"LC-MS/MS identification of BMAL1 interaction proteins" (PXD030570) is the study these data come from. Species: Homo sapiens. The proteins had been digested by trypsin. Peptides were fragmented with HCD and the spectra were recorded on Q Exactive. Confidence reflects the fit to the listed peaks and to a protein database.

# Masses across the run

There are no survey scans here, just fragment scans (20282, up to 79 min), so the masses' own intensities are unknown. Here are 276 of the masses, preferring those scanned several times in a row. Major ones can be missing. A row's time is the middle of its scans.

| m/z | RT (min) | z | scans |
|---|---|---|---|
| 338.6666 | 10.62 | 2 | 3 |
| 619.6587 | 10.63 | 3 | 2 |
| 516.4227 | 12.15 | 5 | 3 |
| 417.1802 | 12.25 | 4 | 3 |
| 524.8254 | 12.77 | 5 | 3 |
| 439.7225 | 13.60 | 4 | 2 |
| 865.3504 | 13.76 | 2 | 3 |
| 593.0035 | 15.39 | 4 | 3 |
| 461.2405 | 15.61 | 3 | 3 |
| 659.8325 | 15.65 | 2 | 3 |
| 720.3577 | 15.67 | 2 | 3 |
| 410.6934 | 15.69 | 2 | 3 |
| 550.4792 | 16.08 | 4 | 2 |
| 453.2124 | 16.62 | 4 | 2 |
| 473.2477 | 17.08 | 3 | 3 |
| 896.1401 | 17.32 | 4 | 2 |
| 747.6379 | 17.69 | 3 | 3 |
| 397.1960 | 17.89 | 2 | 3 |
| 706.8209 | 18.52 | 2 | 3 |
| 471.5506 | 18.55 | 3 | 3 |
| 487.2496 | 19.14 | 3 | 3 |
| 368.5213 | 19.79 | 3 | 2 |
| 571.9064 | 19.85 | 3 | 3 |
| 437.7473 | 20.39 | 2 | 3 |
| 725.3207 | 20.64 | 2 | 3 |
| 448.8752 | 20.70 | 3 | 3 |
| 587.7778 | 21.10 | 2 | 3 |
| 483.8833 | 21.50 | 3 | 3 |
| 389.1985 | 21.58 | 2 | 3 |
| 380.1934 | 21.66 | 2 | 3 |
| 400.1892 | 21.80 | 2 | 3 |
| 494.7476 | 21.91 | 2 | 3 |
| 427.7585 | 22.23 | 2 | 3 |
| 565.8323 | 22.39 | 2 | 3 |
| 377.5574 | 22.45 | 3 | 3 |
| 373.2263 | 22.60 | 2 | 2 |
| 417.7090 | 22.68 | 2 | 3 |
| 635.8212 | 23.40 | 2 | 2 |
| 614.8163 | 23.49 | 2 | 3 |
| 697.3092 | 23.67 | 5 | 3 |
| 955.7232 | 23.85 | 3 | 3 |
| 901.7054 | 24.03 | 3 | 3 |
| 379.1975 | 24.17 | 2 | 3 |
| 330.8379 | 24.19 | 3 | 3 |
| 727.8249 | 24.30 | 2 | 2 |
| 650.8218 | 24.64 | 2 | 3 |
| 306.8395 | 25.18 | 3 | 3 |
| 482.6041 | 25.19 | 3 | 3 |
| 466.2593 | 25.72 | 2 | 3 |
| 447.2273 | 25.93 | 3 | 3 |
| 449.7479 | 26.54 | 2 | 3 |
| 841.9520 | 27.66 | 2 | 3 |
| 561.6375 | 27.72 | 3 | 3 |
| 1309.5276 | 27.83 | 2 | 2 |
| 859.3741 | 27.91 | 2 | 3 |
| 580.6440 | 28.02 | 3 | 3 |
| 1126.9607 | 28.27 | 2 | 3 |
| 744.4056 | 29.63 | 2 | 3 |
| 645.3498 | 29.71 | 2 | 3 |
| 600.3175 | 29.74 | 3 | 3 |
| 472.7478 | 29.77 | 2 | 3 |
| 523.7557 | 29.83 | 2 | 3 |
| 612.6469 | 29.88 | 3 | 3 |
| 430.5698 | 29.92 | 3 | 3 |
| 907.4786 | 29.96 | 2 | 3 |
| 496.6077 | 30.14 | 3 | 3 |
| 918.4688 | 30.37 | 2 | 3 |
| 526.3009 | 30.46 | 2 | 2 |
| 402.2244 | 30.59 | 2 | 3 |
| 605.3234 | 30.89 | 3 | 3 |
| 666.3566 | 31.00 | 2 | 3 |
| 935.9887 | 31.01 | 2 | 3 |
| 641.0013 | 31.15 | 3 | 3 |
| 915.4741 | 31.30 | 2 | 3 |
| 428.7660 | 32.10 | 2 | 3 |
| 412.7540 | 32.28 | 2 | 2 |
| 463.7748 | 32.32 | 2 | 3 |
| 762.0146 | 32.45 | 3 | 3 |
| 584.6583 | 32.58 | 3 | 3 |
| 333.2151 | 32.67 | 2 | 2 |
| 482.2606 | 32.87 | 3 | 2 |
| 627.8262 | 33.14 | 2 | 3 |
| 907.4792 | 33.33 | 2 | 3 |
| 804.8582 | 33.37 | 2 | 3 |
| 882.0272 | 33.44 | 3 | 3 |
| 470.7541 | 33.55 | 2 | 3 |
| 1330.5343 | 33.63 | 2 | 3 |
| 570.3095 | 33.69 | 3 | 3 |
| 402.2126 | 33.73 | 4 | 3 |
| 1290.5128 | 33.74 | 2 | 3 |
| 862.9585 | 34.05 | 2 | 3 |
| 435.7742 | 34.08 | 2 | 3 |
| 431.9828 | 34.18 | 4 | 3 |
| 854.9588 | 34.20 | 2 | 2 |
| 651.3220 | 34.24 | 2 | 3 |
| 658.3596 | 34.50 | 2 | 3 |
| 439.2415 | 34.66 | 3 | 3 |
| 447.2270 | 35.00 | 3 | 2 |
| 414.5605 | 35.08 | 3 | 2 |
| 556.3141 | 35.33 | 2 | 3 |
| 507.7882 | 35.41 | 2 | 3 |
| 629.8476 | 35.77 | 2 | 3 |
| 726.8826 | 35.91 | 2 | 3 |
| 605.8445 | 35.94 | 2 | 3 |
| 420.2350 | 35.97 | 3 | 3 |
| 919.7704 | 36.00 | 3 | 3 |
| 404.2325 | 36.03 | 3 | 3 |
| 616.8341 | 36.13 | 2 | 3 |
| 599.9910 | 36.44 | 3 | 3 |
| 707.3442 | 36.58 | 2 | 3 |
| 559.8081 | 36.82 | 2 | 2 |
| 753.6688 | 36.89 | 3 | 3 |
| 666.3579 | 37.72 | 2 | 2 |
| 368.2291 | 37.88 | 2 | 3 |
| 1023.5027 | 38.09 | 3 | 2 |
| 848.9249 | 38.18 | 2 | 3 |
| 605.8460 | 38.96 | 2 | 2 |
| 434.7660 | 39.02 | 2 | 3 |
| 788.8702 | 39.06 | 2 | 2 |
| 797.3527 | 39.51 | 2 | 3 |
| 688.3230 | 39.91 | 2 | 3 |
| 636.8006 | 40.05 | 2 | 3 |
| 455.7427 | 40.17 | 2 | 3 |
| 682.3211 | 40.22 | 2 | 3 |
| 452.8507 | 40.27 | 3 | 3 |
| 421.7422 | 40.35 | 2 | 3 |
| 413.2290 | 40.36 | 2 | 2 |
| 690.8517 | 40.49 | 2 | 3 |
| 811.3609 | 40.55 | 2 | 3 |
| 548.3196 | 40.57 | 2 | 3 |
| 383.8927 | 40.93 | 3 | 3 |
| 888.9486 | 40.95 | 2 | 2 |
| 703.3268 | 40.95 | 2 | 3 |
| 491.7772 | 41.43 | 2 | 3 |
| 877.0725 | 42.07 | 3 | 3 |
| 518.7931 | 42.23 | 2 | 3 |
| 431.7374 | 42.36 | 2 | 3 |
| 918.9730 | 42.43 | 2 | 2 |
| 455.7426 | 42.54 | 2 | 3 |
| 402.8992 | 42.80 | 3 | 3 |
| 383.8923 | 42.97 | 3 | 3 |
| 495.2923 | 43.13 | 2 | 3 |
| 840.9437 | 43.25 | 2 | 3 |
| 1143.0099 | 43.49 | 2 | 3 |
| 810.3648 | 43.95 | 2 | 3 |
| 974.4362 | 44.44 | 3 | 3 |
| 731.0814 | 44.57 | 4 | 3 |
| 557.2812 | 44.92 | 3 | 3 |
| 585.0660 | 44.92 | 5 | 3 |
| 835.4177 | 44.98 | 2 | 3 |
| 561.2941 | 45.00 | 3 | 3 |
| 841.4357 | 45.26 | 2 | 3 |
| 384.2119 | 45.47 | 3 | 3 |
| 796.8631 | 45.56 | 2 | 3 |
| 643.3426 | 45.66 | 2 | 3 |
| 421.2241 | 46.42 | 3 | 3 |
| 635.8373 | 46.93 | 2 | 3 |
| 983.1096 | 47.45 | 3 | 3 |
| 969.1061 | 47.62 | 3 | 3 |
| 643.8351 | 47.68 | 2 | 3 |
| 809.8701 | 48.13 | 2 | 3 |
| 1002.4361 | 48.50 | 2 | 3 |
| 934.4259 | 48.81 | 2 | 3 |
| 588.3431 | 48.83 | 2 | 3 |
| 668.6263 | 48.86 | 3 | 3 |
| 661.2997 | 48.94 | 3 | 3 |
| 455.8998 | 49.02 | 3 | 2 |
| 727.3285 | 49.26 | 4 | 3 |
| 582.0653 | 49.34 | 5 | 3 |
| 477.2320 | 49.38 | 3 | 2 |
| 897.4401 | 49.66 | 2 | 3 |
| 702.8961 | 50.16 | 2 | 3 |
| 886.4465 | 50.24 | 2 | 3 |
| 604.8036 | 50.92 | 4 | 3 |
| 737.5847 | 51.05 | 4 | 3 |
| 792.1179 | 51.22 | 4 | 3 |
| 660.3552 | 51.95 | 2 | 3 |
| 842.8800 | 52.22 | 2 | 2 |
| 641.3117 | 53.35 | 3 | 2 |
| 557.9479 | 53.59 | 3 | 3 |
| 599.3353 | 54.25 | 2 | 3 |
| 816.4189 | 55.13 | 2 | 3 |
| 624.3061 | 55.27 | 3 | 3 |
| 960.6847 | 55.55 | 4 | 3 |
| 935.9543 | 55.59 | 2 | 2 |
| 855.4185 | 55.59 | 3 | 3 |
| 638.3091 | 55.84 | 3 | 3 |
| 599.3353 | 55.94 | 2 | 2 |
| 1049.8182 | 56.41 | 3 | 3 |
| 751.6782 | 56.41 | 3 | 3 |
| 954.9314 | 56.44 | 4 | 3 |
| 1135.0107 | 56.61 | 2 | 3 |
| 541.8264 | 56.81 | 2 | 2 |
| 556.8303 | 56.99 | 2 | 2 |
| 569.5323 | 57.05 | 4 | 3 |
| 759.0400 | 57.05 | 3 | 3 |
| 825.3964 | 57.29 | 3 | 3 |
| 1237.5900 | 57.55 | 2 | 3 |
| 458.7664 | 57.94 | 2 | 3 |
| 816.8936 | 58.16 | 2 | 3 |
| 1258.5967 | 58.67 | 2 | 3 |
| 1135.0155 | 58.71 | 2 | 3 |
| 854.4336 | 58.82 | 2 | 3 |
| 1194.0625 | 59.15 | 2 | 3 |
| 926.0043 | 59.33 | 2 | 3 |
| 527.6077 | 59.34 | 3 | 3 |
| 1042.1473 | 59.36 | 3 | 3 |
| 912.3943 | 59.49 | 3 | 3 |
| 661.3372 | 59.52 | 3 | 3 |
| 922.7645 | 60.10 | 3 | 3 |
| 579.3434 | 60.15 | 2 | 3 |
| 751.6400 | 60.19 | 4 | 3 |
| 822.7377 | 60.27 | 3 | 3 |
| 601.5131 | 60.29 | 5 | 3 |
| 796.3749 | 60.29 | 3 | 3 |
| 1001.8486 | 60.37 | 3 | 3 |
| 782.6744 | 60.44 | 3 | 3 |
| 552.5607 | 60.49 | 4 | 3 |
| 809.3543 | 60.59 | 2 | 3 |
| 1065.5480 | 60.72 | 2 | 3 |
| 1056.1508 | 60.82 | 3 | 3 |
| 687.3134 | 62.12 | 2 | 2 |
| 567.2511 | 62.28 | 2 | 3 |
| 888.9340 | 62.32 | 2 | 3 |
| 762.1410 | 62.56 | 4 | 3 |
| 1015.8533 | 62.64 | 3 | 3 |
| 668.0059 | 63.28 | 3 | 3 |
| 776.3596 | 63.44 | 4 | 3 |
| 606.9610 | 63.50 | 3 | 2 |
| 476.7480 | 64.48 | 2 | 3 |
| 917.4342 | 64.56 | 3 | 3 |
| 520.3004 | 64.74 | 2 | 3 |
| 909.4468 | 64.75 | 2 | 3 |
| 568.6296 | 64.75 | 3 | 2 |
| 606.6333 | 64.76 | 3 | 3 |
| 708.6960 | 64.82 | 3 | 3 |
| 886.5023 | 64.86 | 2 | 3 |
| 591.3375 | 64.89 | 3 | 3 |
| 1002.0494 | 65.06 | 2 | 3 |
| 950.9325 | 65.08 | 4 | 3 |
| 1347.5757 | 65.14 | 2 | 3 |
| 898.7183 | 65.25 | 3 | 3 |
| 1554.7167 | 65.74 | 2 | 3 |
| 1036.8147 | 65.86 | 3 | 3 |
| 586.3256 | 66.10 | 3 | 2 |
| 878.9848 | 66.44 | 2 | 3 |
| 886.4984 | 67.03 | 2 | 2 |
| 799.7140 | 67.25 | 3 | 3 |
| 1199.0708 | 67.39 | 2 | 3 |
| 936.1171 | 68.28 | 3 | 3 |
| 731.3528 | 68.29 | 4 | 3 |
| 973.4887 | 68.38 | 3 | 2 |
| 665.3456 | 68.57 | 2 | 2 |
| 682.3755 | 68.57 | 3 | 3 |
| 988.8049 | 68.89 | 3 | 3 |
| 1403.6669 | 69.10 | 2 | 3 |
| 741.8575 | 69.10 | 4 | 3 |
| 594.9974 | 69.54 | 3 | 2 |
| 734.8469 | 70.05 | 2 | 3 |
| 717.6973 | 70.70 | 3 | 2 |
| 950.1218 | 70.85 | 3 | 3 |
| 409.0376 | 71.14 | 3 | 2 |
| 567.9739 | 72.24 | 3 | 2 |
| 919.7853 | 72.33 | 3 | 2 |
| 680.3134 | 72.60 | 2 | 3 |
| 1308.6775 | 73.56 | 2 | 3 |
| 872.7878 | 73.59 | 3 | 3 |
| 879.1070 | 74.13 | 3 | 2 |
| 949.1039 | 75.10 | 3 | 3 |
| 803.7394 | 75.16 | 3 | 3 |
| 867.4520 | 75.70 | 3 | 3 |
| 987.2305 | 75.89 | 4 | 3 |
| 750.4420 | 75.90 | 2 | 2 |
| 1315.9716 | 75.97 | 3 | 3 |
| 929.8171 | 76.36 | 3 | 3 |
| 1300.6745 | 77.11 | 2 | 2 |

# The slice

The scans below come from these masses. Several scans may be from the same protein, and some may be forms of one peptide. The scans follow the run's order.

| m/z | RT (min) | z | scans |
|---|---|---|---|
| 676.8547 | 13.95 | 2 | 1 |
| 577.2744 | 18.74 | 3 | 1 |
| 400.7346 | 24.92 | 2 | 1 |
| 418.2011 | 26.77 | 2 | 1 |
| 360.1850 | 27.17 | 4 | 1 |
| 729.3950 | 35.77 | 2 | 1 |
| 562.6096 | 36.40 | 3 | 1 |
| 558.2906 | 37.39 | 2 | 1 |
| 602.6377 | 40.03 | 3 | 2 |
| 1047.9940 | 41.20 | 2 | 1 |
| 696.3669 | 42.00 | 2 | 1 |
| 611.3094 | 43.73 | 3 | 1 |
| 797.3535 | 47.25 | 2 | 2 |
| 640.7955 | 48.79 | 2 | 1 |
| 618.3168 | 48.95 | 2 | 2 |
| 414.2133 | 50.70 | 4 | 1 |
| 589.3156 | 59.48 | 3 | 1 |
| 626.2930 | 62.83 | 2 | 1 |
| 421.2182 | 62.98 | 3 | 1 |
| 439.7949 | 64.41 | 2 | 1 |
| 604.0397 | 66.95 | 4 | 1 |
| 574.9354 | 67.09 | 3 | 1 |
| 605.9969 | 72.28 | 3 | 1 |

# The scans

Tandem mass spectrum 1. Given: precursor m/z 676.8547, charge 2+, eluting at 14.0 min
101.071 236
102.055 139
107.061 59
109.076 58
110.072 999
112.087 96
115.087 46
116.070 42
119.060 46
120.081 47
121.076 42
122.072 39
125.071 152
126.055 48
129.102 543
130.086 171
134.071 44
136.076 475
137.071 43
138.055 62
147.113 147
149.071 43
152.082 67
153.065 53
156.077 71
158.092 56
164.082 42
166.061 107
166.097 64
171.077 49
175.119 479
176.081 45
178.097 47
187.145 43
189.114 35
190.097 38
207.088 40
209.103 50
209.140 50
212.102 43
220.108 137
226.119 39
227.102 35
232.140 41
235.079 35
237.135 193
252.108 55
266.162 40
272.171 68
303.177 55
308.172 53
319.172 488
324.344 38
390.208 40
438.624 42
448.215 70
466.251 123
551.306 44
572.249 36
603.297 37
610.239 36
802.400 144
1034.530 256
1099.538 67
Fragment assignments: 175.119 is y1; 232.140 is y2; 319.172 is y3; 802.400 is y8; 237.135 is b2; 308.172 is b3; 551.306 is b5; 1034.530 is b10; 158.092 is y1-NH3; 1099.538 is y11-NH3; 209.140 is a2; 209.103 is int. HA; 110.072 is H immonium; 112.087 is R-NH3 immonium
Candidate: VHASRPASLDSGR
Estimated confidence: 0.99
From: Girdin (CCDC88A, Q3V6T2)

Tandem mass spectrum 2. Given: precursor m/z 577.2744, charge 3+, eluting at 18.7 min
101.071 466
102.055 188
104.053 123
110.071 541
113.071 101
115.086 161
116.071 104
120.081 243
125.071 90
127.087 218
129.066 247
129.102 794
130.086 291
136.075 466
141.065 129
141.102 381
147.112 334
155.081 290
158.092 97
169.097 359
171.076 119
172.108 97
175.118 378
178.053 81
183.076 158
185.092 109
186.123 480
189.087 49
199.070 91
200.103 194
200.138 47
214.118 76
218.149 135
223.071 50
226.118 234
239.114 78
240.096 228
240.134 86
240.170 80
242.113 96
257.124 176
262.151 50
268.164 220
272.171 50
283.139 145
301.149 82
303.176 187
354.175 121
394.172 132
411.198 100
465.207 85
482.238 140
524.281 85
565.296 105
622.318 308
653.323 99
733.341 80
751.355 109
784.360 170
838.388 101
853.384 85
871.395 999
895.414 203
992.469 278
Fragment assignments: 147.112 is y1; 218.149 is y2; 565.296 is y5; 622.318 is y6; 751.355 is y7; 838.388 is y8; 895.414 is y9; 992.469 is y10; 200.103 is b2; 257.124 is b3; 354.175 is b4; 482.238 is b5; 129.102 is y1-H2O; 130.086 is y1-NH3; 200.138 is y2-H2O; 183.076 is b2-NH3; 239.114 is b3-H2O; 240.096 is b3-NH3; 465.207 is b5-NH3; 172.108 is a2; 242.113 is int. PGS; 283.139 is int. QGP; 411.198 is int. QGPQ; 101.071 is Q immonium; 102.055 is E immonium; 136.075 is Y immonium
Candidate: AQGPQQQPGSEGPSYAK
Estimated confidence: 0.99
From: Mitochondrial import inner membrane translocase subunit TIM50 (TIMM50, Q3ZCQ8)

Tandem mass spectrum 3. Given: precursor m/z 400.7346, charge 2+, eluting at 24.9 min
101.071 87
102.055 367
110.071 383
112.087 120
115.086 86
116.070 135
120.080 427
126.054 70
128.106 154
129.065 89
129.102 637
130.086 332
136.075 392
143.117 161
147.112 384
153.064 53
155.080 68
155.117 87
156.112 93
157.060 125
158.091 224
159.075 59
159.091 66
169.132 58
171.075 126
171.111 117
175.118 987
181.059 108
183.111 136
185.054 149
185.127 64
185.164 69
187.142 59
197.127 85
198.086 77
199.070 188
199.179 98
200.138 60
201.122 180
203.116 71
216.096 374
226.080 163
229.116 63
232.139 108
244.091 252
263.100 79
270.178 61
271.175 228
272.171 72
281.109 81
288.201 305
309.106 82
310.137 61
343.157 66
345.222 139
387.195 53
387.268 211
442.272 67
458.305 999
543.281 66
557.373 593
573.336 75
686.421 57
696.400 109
Fragment assignments: 175.118 is y1; 288.201 is y2; 387.268 is y3; 458.305 is y4; 557.373 is y5; 686.421 is y6; 244.091 is b2; 343.157 is b3; 158.091 is y1-NH3; 271.175 is y2-NH3; 226.080 is b2-H2O; 216.096 is a2; 270.178 is int. VAV; 102.055 is E immonium; 112.087 is R-NH3 immonium
Candidate: NEVAVLR
Estimated confidence: 0.99
From: RAF proto-oncogene serine/threonine-protein kinase (RAF1, P04049)

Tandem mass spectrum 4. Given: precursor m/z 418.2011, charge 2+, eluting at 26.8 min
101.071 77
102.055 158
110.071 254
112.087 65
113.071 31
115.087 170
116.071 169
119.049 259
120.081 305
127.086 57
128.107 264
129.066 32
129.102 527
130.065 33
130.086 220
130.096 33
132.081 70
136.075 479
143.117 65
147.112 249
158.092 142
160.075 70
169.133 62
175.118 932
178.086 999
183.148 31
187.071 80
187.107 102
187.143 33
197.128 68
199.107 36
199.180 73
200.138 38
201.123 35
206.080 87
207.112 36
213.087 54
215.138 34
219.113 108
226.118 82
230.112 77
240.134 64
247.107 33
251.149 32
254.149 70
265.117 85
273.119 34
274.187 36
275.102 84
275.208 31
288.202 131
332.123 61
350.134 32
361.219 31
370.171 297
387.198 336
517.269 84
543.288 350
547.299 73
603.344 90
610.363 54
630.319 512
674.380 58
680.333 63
Fragment assignments: 175.118 is y1; 387.198 is y3; 543.288 is y5; 630.319 is y6; 206.080 is b1; 350.134 is b3; 158.092 is y1-NH3; 273.119 is y2-NH3; 370.171 is y3-NH3; 275.102 is b2-H2O; 332.123 is b3-H2O; 178.086 is a1; 265.117 is a2; 169.133 is int. VP-CO; 197.128 is int. VP; 213.087 is int. PD; 254.149 is int. GVP; 112.087 is R-NH3 immonium; 136.075 is Y immonium
Candidate: [+42.0106]-YSGVPDR
Estimated confidence: 0.90

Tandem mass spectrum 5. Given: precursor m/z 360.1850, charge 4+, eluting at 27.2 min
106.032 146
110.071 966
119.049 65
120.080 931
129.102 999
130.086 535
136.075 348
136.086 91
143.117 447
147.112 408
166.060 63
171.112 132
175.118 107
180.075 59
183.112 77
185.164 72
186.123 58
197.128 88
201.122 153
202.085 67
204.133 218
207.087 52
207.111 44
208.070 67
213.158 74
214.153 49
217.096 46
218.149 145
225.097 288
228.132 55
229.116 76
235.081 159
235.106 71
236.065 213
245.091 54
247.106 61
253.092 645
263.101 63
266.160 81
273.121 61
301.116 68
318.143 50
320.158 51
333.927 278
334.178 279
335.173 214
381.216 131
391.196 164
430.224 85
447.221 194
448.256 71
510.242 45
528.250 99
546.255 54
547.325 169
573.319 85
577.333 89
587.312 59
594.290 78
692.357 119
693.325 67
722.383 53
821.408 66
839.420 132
Fragment assignments: 147.112 is y1; 204.133 is y2; 577.333 is y5; 391.196 is y7 2+; 202.085 is b3; 129.102 is y1-H2O; 130.086 is y1-NH3; 186.123 is y2-H2O; 447.221 is y4-NH3
Candidate: SGGNLEVM[+15.9949]GLM[+15.9949]LGK
Estimated confidence: 0.65
Not ruled out: another sequence or form, 0.35
From: COP9 signalosome complex subunit 5 (COPS5, Q92905), if the peptide is right

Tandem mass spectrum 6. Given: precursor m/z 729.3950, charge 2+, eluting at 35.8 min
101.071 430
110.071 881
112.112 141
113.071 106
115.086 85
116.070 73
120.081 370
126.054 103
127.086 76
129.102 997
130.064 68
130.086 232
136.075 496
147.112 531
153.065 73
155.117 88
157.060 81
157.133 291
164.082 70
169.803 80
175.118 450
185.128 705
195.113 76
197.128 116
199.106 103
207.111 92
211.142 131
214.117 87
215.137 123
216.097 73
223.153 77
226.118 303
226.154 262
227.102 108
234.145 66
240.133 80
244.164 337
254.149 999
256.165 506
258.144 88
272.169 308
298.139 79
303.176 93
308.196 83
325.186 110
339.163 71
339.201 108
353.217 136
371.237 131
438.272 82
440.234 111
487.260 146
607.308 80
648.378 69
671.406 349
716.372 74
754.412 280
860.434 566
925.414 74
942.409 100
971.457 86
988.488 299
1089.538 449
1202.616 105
Fragment assignments: 175.118 is y1; 303.176 is y2; 440.234 is y3; 716.372 is y5; 860.434 is y7; 988.488 is y8; 1089.538 is y9; 1202.616 is y10; 185.128 is b2; 256.165 is b3; 971.457 is y8-NH3; 157.133 is a2; 101.071 is Q immonium; 110.071 is H immonium; 136.075 is Y immonium
Candidate: LAALTQGSYLHQR
Estimated confidence: 0.99
From: Telomere length regulation protein TEL2 homolog (TELO2, Q9Y4R8)

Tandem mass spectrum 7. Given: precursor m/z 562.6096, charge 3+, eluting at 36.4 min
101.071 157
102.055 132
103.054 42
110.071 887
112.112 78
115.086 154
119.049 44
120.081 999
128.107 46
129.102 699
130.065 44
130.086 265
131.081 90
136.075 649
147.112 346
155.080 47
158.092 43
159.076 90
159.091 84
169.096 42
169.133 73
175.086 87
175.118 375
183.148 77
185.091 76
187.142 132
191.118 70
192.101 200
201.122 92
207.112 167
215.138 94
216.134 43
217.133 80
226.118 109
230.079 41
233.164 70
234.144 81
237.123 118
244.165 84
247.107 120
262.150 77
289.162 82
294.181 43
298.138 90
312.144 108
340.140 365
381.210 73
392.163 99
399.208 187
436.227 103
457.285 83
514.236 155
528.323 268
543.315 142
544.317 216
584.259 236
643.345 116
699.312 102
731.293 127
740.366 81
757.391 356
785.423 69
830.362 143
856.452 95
Fragment assignments: 147.112 is y1; 244.165 is y2; 457.285 is y4; 528.323 is y5; 643.345 is y6; 757.391 is y7; 856.452 is y8; 340.140 is b2; 584.259 is b4; 731.293 is b5; 830.362 is b6; 129.102 is y1-H2O; 130.086 is y1-NH3; 740.366 is y7-NH3; 312.144 is a2; 392.163 is int. PFM[+15.9949]; 110.071 is H immonium; 120.081 is F immonium; 159.091 is W immonium
Candidate: HW[+15.9949]PFM[+15.9949]VVNDAGRPK
Estimated confidence: 0.50
Not ruled out: H[+15.9949]WPFM[+15.9949]VVNDAGRPK, 0.20; another sequence or form, 0.30
Same sequence; the site is what is uncertain.
From: Heat shock cognate 71 kDa protein (HSPA8, P11142), if the peptide is right

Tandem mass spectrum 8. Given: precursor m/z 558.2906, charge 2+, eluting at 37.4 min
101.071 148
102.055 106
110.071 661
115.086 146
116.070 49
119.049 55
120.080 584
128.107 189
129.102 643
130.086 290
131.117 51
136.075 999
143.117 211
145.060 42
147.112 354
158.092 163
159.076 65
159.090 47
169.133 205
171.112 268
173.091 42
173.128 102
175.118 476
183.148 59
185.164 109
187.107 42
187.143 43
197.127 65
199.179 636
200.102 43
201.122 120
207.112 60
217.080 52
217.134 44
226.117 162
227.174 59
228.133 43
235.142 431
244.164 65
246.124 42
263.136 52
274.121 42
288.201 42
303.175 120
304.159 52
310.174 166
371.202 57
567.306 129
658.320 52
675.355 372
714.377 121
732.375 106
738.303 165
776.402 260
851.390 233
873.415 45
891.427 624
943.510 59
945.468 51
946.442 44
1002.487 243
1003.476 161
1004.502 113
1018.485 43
Fragment assignments: 147.112 is y1; 310.174 is y2; 567.306 is y5; 714.377 is y6; 945.468 is y9; 1002.487 is y10; 171.112 is b2; 129.102 is y1-H2O; 130.086 is y1-NH3; 143.117 is a2; 120.080 is F immonium; 136.075 is Y immonium
Candidate: IGSGSFGTVYK
Estimated confidence: 0.99
From: RAF proto-oncogene serine/threonine-protein kinase (RAF1, P04049) (or a close relative)

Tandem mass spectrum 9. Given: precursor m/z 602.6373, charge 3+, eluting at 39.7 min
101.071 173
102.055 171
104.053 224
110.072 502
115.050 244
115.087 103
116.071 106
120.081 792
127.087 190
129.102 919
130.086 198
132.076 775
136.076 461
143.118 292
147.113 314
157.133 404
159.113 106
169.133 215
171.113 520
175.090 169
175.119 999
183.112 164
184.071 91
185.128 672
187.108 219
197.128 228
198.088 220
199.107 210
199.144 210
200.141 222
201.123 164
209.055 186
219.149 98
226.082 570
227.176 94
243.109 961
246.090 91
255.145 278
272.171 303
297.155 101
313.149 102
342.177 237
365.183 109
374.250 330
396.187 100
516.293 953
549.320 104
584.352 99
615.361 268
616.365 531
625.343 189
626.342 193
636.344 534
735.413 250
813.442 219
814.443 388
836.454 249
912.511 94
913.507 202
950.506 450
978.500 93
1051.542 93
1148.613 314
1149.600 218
Fragment assignments: 175.119 is y1; 374.250 is y3; 636.344 is y5; 735.413 is y6; 836.454 is y7; 950.506 is y8; 1051.542 is y9; 1148.613 is y10; 243.109 is b2; 342.177 is b3; 226.082 is b2-NH3; 396.187 is b4-NH3; 313.149 is int. NPT; 101.071 is Q immonium; 104.053 is M immonium; 120.081 is F immonium
Candidate: NQVAMNPTNTVFDAKR
Estimated confidence: 0.99
From: Heat shock cognate 71 kDa protein (HSPA8, P11142)

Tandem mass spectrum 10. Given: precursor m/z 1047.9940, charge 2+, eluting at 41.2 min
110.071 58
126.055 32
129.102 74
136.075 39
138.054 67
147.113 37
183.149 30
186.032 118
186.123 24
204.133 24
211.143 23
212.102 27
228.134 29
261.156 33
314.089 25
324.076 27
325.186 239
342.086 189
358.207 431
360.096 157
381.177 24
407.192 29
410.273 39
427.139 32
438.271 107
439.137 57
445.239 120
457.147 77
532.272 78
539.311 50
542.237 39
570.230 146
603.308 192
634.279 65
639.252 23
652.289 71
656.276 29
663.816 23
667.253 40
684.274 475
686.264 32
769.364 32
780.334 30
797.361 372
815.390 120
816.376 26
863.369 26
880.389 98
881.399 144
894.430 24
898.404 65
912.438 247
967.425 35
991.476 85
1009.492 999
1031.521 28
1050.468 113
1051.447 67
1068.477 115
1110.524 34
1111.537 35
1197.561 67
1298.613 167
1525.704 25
Fragment assignments: no ion series assigned
Candidate: no peptide assigned

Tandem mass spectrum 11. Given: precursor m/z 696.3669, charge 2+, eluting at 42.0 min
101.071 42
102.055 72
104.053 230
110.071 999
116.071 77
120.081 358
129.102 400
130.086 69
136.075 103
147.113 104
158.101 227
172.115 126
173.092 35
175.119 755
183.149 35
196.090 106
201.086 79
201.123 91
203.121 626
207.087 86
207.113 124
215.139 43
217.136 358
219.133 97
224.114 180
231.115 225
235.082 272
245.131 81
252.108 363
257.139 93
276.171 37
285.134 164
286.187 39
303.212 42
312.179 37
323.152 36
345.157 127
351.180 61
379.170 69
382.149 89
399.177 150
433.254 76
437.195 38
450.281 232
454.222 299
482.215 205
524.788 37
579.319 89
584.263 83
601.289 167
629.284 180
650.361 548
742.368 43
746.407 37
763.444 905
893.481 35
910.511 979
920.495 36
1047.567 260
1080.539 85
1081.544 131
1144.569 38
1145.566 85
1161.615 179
Fragment assignments: 175.119 is y1; 303.212 is y2; 450.281 is y3; 579.319 is y4; 650.361 is y5; 763.444 is y6; 910.511 is y7; 1047.567 is y8; 1161.615 is y9; 231.115 is b2; 345.157 is b3; 482.215 is b4; 629.284 is b5; 742.368 is b6; 286.187 is y2-NH3; 433.254 is y3-NH3; 746.407 is y6-NH3; 893.481 is y7-NH3; 203.121 is a2; 454.222 is a4; 601.289 is a5; 173.092 is int. AE-CO; 201.086 is int. AE; 224.114 is int. NH-CO; 252.108 is int. NH; 257.139 is int. HF-CO; 276.171 is int. FK; 285.134 is int. HF; 399.177 is int. NHF; 102.055 is E immonium; 104.053 is M immonium; 110.071 is H immonium; 120.081 is F immonium
Candidate: MVNHFIAEFKR
Estimated confidence: 0.99
From: Heat shock cognate 71 kDa protein (HSPA8, P11142)

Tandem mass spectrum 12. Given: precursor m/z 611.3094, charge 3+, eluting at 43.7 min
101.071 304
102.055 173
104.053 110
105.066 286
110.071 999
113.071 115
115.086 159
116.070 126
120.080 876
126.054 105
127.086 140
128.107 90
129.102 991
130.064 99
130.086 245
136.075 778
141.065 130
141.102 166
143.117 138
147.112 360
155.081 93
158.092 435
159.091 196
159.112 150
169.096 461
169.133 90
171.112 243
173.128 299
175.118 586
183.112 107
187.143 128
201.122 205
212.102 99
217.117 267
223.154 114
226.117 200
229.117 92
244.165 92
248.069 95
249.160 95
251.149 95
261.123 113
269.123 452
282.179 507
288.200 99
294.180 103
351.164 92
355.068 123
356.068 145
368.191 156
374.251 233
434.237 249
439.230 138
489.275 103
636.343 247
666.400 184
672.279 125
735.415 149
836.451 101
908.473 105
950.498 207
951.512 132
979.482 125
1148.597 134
Compared with scan 9, this peptide measures about 26.02 Da heavier. Shared peaks include that scan's y1, y3, y5, y6, y7, y8 and y10. Moved by the same mass: that scan's b2 to 269.123, b3 to 368.191.
Fragment assignments: 175.118 is y1; 374.251 is y3; 489.275 is y4; 636.343 is y5; 735.415 is y6; 836.451 is y7; 950.498 is y8; 1148.597 is y10; 141.065 is b1; 269.123 is b2; 368.191 is b3; 439.230 is b4; 158.092 is y1-NH3; 351.164 is b3-NH3; 113.071 is a1; 101.071 is Q immonium; 104.053 is M immonium; 120.080 is F immonium
Candidate: [+26.0157]-NQVAMNPTNTVFDAKR
Estimated confidence: 0.90
From: Heat shock cognate 71 kDa protein (HSPA8, P11142)

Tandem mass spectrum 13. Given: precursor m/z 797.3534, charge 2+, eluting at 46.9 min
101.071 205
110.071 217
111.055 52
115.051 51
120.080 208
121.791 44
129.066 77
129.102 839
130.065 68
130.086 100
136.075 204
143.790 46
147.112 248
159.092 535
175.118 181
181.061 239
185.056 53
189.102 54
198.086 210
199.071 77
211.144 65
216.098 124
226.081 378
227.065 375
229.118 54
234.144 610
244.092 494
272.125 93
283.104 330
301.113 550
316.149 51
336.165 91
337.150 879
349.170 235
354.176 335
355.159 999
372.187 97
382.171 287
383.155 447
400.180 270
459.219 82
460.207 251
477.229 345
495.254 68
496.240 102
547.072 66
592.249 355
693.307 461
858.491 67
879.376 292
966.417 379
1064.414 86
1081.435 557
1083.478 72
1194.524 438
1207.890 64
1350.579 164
Fragment assignments: no ion series assigned
Candidate: unidentified

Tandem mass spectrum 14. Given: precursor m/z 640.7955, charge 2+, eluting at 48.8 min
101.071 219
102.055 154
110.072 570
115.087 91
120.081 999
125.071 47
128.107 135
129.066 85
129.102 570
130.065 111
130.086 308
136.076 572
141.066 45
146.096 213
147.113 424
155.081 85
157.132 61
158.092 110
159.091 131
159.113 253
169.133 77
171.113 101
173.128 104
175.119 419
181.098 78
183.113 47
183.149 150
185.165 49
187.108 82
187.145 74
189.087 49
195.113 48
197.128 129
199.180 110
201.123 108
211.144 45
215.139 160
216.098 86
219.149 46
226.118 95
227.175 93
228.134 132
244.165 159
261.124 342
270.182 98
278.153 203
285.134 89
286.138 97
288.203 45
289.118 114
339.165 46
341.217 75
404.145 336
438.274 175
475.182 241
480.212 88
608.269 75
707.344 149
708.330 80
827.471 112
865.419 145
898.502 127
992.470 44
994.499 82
Fragment assignments: 147.113 is y1; 278.153 is y2; 480.212 is y4; 608.269 is y5; 707.344 is y6; 992.470 is y9; 289.118 is b2; 404.145 is b3; 475.182 is b4; 129.102 is y1-H2O; 130.086 is y1-NH3; 146.096 is a1; 261.124 is a2; 270.182 is int. AVV; 286.138 is int. DAV; 101.071 is Q immonium; 120.081 is F immonium
Candidate: [+26.0157]-FDDAVVQSDMK
Estimated confidence: 0.90
From: Heat shock cognate 71 kDa protein (HSPA8, P11142)

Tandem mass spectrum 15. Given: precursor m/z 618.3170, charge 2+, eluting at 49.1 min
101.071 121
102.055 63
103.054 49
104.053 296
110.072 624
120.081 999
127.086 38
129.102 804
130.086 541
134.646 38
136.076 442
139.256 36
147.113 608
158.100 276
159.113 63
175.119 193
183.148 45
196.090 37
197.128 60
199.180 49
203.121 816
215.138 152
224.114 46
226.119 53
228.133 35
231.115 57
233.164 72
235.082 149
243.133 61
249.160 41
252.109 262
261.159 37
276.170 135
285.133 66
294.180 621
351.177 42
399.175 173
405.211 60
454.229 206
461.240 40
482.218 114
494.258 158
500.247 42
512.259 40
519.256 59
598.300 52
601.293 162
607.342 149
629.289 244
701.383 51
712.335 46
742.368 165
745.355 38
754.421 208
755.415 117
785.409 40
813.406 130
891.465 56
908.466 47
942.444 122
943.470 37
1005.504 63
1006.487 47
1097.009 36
Compared with scan 11, the neutral mass is about 156.10 Da lighter. The peaks in common include scan 11's b2, b4, b5 and b6. Moved by the same mass: that scan's y2 to 147.113 (y1 here), y3 to 294.180 (y2 here), y5 to 494.258 (y4 here), y6 to 607.342 (y5 here), y7 to 754.421 (y6 here).
Fragment assignments: 147.113 is y1; 294.180 is y2; 494.258 is y4; 607.342 is y5; 754.421 is y6; 891.465 is y7; 1005.504 is y8; 231.115 is b2; 482.218 is b4; 629.289 is b5; 742.368 is b6; 813.406 is b7; 942.444 is b8; 129.102 is y1-H2O; 130.086 is y1-NH3; 276.170 is y2-H2O; 405.211 is y3-H2O; 203.121 is a2; 601.293 is a5; 785.409 is a7; 224.114 is int. NH-CO; 233.164 is int. FI-CO; 252.109 is int. NH; 261.159 is int. FI; 285.133 is int. HF; 351.177 is int. VNH; 399.175 is int. NHF; 461.240 is int. FIAE; 512.259 is int. NHFI; 102.055 is E immonium; 104.053 is M immonium; 110.072 is H immonium; 120.081 is F immonium
Candidate: MVNHFIAEFK
Estimated confidence: 0.99
From: Heat shock cognate 71 kDa protein (HSPA8, P11142)

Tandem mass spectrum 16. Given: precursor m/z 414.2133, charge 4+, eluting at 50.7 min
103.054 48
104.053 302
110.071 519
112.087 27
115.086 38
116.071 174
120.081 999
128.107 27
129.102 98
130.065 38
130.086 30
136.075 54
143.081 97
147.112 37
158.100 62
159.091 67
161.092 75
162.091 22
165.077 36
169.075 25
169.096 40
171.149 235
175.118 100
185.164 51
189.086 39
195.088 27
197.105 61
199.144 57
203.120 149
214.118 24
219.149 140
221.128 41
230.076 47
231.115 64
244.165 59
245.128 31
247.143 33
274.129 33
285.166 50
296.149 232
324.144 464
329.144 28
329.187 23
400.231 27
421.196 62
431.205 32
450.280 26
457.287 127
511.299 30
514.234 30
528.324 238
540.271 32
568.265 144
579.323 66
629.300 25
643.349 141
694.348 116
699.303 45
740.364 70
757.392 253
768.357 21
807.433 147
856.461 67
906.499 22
Fragment assignments: 147.112 is y1; 244.165 is y2; 457.287 is y4; 528.324 is y5; 643.349 is y6; 757.392 is y7; 856.461 is y8; 324.144 is b2; 421.196 is b3; 568.265 is b4; 699.303 is b5; 129.102 is y1-H2O; 130.086 is y1-NH3; 511.299 is y5-NH3; 740.364 is y7-NH3; 296.149 is a2; 540.271 is a4; 171.149 is int. VV-CO; 199.144 is int. VV; 203.120 is int. MV-CO; 214.118 is int. VN; 230.076 is int. ND; 231.115 is int. MV; 245.128 is int. PF; 285.166 is int. AGR; 329.144 is int. VND; 431.205 is int. WPF; 104.053 is M immonium; 110.071 is H immonium; 112.087 is R-NH3 immonium; 120.081 is F immonium; 159.091 is W immonium
Candidate: HWPFMVVNDAGRPK
Estimated confidence: 0.99
From: Heat shock cognate 71 kDa protein (HSPA8, P11142)

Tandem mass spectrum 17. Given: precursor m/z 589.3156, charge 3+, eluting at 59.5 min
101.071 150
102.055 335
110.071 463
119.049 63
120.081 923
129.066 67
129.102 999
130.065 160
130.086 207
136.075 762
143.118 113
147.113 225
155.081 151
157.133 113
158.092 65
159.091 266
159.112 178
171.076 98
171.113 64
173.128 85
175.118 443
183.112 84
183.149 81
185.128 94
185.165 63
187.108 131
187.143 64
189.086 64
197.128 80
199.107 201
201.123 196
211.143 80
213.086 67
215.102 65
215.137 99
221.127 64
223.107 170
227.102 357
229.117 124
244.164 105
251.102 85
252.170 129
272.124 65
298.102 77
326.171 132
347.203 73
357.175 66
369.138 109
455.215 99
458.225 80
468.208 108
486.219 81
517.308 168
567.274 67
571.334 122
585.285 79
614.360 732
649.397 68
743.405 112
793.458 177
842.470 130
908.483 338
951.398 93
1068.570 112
Fragment assignments: 175.118 is y1; 347.203 is y3; 517.308 is y5; 614.360 is y6; 743.405 is y7; 842.470 is y8; 1068.570 is y10; 486.219 is b5; 585.285 is b6; 158.092 is y1-NH3; 298.102 is b3-H2O; 369.138 is b4-H2O; 468.208 is b5-H2O; 567.274 is b6-H2O; 102.055 is a1; 458.225 is a5; 326.171 is int. PEV; 357.175 is int. GEAV; 455.215 is int. PEVE
Candidate: EGEAVVLPEVEPGLTAR
Estimated confidence: 0.99
From: Syndecan-1 (SDC1, P18827)

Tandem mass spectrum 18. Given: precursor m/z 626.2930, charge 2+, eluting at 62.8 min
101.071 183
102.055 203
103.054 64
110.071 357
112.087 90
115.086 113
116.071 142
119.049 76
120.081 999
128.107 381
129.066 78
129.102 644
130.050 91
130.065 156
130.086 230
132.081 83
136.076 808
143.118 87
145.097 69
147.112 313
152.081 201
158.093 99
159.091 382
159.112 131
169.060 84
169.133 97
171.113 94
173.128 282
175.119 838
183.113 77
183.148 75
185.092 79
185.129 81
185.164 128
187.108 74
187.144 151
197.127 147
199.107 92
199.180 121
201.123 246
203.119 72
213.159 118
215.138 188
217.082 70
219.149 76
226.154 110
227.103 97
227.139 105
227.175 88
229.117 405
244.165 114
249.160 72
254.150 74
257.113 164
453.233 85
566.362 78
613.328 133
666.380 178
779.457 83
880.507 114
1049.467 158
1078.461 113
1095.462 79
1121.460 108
Fragment assignments: no ion series assigned
Candidate: no confident match

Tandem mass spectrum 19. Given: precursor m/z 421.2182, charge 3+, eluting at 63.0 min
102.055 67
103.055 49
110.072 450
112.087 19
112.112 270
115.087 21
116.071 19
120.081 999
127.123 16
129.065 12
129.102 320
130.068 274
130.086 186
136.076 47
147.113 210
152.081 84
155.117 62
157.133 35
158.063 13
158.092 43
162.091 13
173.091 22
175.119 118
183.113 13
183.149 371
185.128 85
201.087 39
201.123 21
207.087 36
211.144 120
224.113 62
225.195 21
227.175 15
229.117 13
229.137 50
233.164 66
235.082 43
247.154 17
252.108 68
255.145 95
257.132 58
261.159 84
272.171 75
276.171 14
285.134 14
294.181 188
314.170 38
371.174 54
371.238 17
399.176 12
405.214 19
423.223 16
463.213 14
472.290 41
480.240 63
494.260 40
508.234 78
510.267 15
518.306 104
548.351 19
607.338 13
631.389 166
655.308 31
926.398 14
Compared with scan 15, the neutral mass is about 26.01 Da heavier. The peaks in common include that scan's y1, y2, y4 and y5. Moved by the same mass: that scan's b2 to 257.132, b4 to 508.234.
Fragment assignments: 147.113 is y1; 294.181 is y2; 423.223 is y3; 494.260 is y4; 607.338 is y5; 158.063 is b1; 257.132 is b2; 371.174 is b3; 508.234 is b4; 129.102 is y1-H2O; 130.086 is y1-NH3; 276.171 is y2-H2O; 405.214 is y3-H2O; 130.068 is a1; 229.137 is a2; 480.240 is a4; 157.133 is int. IA-CO; 173.091 is int. AE-CO; 185.128 is int. IA; 201.087 is int. AE; 224.113 is int. NH-CO; 233.164 is int. FI-CO; 252.108 is int. NH; 261.159 is int. FI; 285.134 is int. HF; 314.170 is int. IAE; 399.176 is int. NHF; 102.055 is E immonium; 110.072 is H immonium; 120.081 is F immonium
Candidate: [+26.0157]-MVNHFIAEFK
Estimated confidence: 0.90
From: Heat shock cognate 71 kDa protein (HSPA8, P11142)

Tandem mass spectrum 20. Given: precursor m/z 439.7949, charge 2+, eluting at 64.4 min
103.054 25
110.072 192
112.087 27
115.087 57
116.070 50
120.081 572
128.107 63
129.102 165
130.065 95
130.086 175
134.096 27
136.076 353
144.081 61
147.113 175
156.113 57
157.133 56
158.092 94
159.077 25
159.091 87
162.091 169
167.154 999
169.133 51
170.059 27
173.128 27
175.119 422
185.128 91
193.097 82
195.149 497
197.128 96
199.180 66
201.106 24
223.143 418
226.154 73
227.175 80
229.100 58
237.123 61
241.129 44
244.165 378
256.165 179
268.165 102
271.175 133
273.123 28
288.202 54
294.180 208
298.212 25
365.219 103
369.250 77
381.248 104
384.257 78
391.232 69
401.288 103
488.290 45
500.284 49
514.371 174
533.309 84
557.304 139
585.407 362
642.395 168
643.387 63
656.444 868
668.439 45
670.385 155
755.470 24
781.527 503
Fragment assignments: 175.119 is y1; 668.439 is y6; 781.527 is y7; 381.248 is b4; 158.092 is y1-NH3; 112.087 is R-NH3 immonium
Candidate: PLLGLLPR
Estimated confidence: 0.85
Not ruled out: another sequence or form, 0.15
From: Histidine--tRNA ligase, mitochondrial (HARS2, P49590)

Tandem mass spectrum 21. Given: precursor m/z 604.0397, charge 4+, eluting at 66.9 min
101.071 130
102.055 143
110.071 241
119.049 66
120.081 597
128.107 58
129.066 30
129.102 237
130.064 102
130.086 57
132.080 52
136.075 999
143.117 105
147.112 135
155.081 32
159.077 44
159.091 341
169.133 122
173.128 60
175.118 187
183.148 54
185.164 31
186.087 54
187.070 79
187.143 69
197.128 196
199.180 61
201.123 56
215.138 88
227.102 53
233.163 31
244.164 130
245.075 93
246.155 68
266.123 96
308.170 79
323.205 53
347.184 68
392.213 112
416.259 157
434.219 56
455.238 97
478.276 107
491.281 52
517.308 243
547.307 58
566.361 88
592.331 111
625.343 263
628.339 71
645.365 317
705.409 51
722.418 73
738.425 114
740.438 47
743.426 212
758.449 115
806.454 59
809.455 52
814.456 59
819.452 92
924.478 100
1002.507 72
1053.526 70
Fragment assignments: no ion series assigned
Candidate: unidentified
Several fragments fit a peptide of similar m/z: HQVLFIADEIQTGLAR/3 at m/z 604.33, with 175.118 is y1; 246.155 is y2; 266.123 is b2; 416.259 is y4; 478.276 is b4; 517.308 is y5; 625.343 is b5; 645.365 is y6; 738.425 is b6; 758.449 is y7

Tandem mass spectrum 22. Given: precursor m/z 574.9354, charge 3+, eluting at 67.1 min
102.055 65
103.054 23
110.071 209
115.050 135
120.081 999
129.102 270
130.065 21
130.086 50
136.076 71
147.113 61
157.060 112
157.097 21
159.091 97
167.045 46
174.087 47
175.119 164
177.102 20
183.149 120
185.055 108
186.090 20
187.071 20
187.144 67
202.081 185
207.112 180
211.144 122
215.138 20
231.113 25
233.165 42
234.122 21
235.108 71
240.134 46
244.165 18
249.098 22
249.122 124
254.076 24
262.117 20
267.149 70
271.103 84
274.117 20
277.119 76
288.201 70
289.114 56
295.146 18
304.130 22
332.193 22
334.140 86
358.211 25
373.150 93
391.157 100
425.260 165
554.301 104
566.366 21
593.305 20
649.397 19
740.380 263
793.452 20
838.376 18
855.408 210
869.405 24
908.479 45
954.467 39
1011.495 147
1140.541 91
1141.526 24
Fragment assignments: 175.119 is y1; 288.201 is y2; 425.260 is y3; 554.301 is y4; 740.380 is y5; 855.408 is y6; 954.467 is y7; 1011.495 is y8; 1140.541 is y9; 202.081 is b2; 289.114 is b3; 838.376 is y6-NH3; 185.055 is b2-NH3; 271.103 is b3-H2O; 174.087 is a2; 129.102 is int. GV-CO; 157.097 is int. GV; 187.071 is int. EG; 207.112 is int. SF-CO; 235.108 is int. SF; 249.122 is int. FE-CO; 267.149 is int. FF-CO; 277.119 is int. FE; 295.146 is int. FF; 334.140 is int. FEG; 102.055 is E immonium; 110.071 is H immonium; 120.081 is F immonium; 159.091 is W immonium
Candidate: SNSFFEGVDWEHIR
Estimated confidence: 0.99
From: Serine/threonine-protein kinase 38 (STK38, Q15208)

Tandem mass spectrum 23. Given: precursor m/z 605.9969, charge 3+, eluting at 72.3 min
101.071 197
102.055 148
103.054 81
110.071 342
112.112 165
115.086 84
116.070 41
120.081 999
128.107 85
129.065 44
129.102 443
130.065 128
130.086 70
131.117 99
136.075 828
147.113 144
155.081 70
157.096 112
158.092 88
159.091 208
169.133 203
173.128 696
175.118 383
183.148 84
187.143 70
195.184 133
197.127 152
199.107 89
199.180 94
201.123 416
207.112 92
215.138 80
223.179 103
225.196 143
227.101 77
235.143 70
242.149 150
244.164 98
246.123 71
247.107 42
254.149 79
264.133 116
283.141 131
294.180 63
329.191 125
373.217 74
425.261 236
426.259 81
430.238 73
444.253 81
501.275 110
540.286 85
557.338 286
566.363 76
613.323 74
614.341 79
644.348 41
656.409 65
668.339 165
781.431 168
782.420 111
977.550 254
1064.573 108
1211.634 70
Fragment assignments: 175.118 is y1; 425.261 is y3; 540.286 is y4; 668.339 is y5; 781.431 is y6; 977.550 is y8; 1064.573 is y9; 1211.634 is y10; 201.123 is b2; 158.092 is y1-NH3; 173.128 is a2; 169.133 is int. PV-CO; 197.127 is int. PV; 242.149 is int. IQ; 101.071 is Q immonium; 110.071 is H immonium; 120.081 is F immonium; 136.075 is Y immonium
Candidate: SLIQYFSPVIQDHLR
Estimated confidence: 0.99
From: Spatacsin (SPG11, Q96JI7)

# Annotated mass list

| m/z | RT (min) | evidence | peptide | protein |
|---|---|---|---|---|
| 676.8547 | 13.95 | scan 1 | VHASRPASLDSGR | CCDC88A |
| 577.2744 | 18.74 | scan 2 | AQGPQQQPGSEGPSYAK | TIMM50 |
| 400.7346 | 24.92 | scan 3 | NEVAVLR | RAF1 |
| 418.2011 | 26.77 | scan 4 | [+42.0106]-YSGVPDR | - |
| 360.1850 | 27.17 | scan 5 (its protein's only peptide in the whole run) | SGGNLEVM[+15.9949]GLM[+15.9949]LGK (uncertain) | COPS5, if the peptide is right (rests on one peptide) |
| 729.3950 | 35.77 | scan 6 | LAALTQGSYLHQR | TELO2 |
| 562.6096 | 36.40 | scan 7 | HW[+15.9949]PFM[+15.9949]VVNDAGRPK (uncertain) | HSPA8, if the peptide is right |
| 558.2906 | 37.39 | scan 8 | IGSGSFGTVYK | RAF1 (or a close relative) |
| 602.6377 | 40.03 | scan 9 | NQVAMNPTNTVFDAKR | HSPA8 |
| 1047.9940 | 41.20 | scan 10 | unknown | - |
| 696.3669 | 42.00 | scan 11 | MVNHFIAEFKR | HSPA8 |
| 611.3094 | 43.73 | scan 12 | [+26.0157]-NQVAMNPTNTVFDAKR | HSPA8 |
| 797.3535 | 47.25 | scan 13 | unknown | - |
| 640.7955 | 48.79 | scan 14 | [+26.0157]-FDDAVVQSDMK | HSPA8 |
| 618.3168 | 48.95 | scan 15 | MVNHFIAEFK | HSPA8 |
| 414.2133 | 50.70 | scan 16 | HWPFMVVNDAGRPK | HSPA8 |
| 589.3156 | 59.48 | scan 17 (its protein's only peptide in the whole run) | EGEAVVLPEVEPGLTAR | SDC1 (rests on one peptide) |
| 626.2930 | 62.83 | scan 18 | unknown | - |
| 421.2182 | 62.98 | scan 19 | [+26.0157]-MVNHFIAEFK | HSPA8 |
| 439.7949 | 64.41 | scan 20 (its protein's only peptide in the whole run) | PLLGLLPR | HARS2 (rests on one peptide) |
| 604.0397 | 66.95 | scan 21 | unknown | - |
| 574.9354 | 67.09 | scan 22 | SNSFFEGVDWEHIR | STK38 |
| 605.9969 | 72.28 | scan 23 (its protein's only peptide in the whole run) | SLIQYFSPVIQDHLR | SPG11 (rests on one peptide) |

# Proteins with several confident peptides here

- Scans 3 and 8: 2 peptides of RAF proto-oncogene serine/threonine-protein kinase (RAF1, P04049). These scans cover residues 355-365 and 392-398 of its 648 residues. 1 of the peptides could also come from a close relative.
- Scans 9, 11, 12, 14, 15, 16 and 19: 5 peptides of Heat shock cognate 71 kDa protein (HSPA8, P11142). These scans cover residues 57-72, 78-102 and 237-247 of its 646 residues. Scan 7 may belong here too.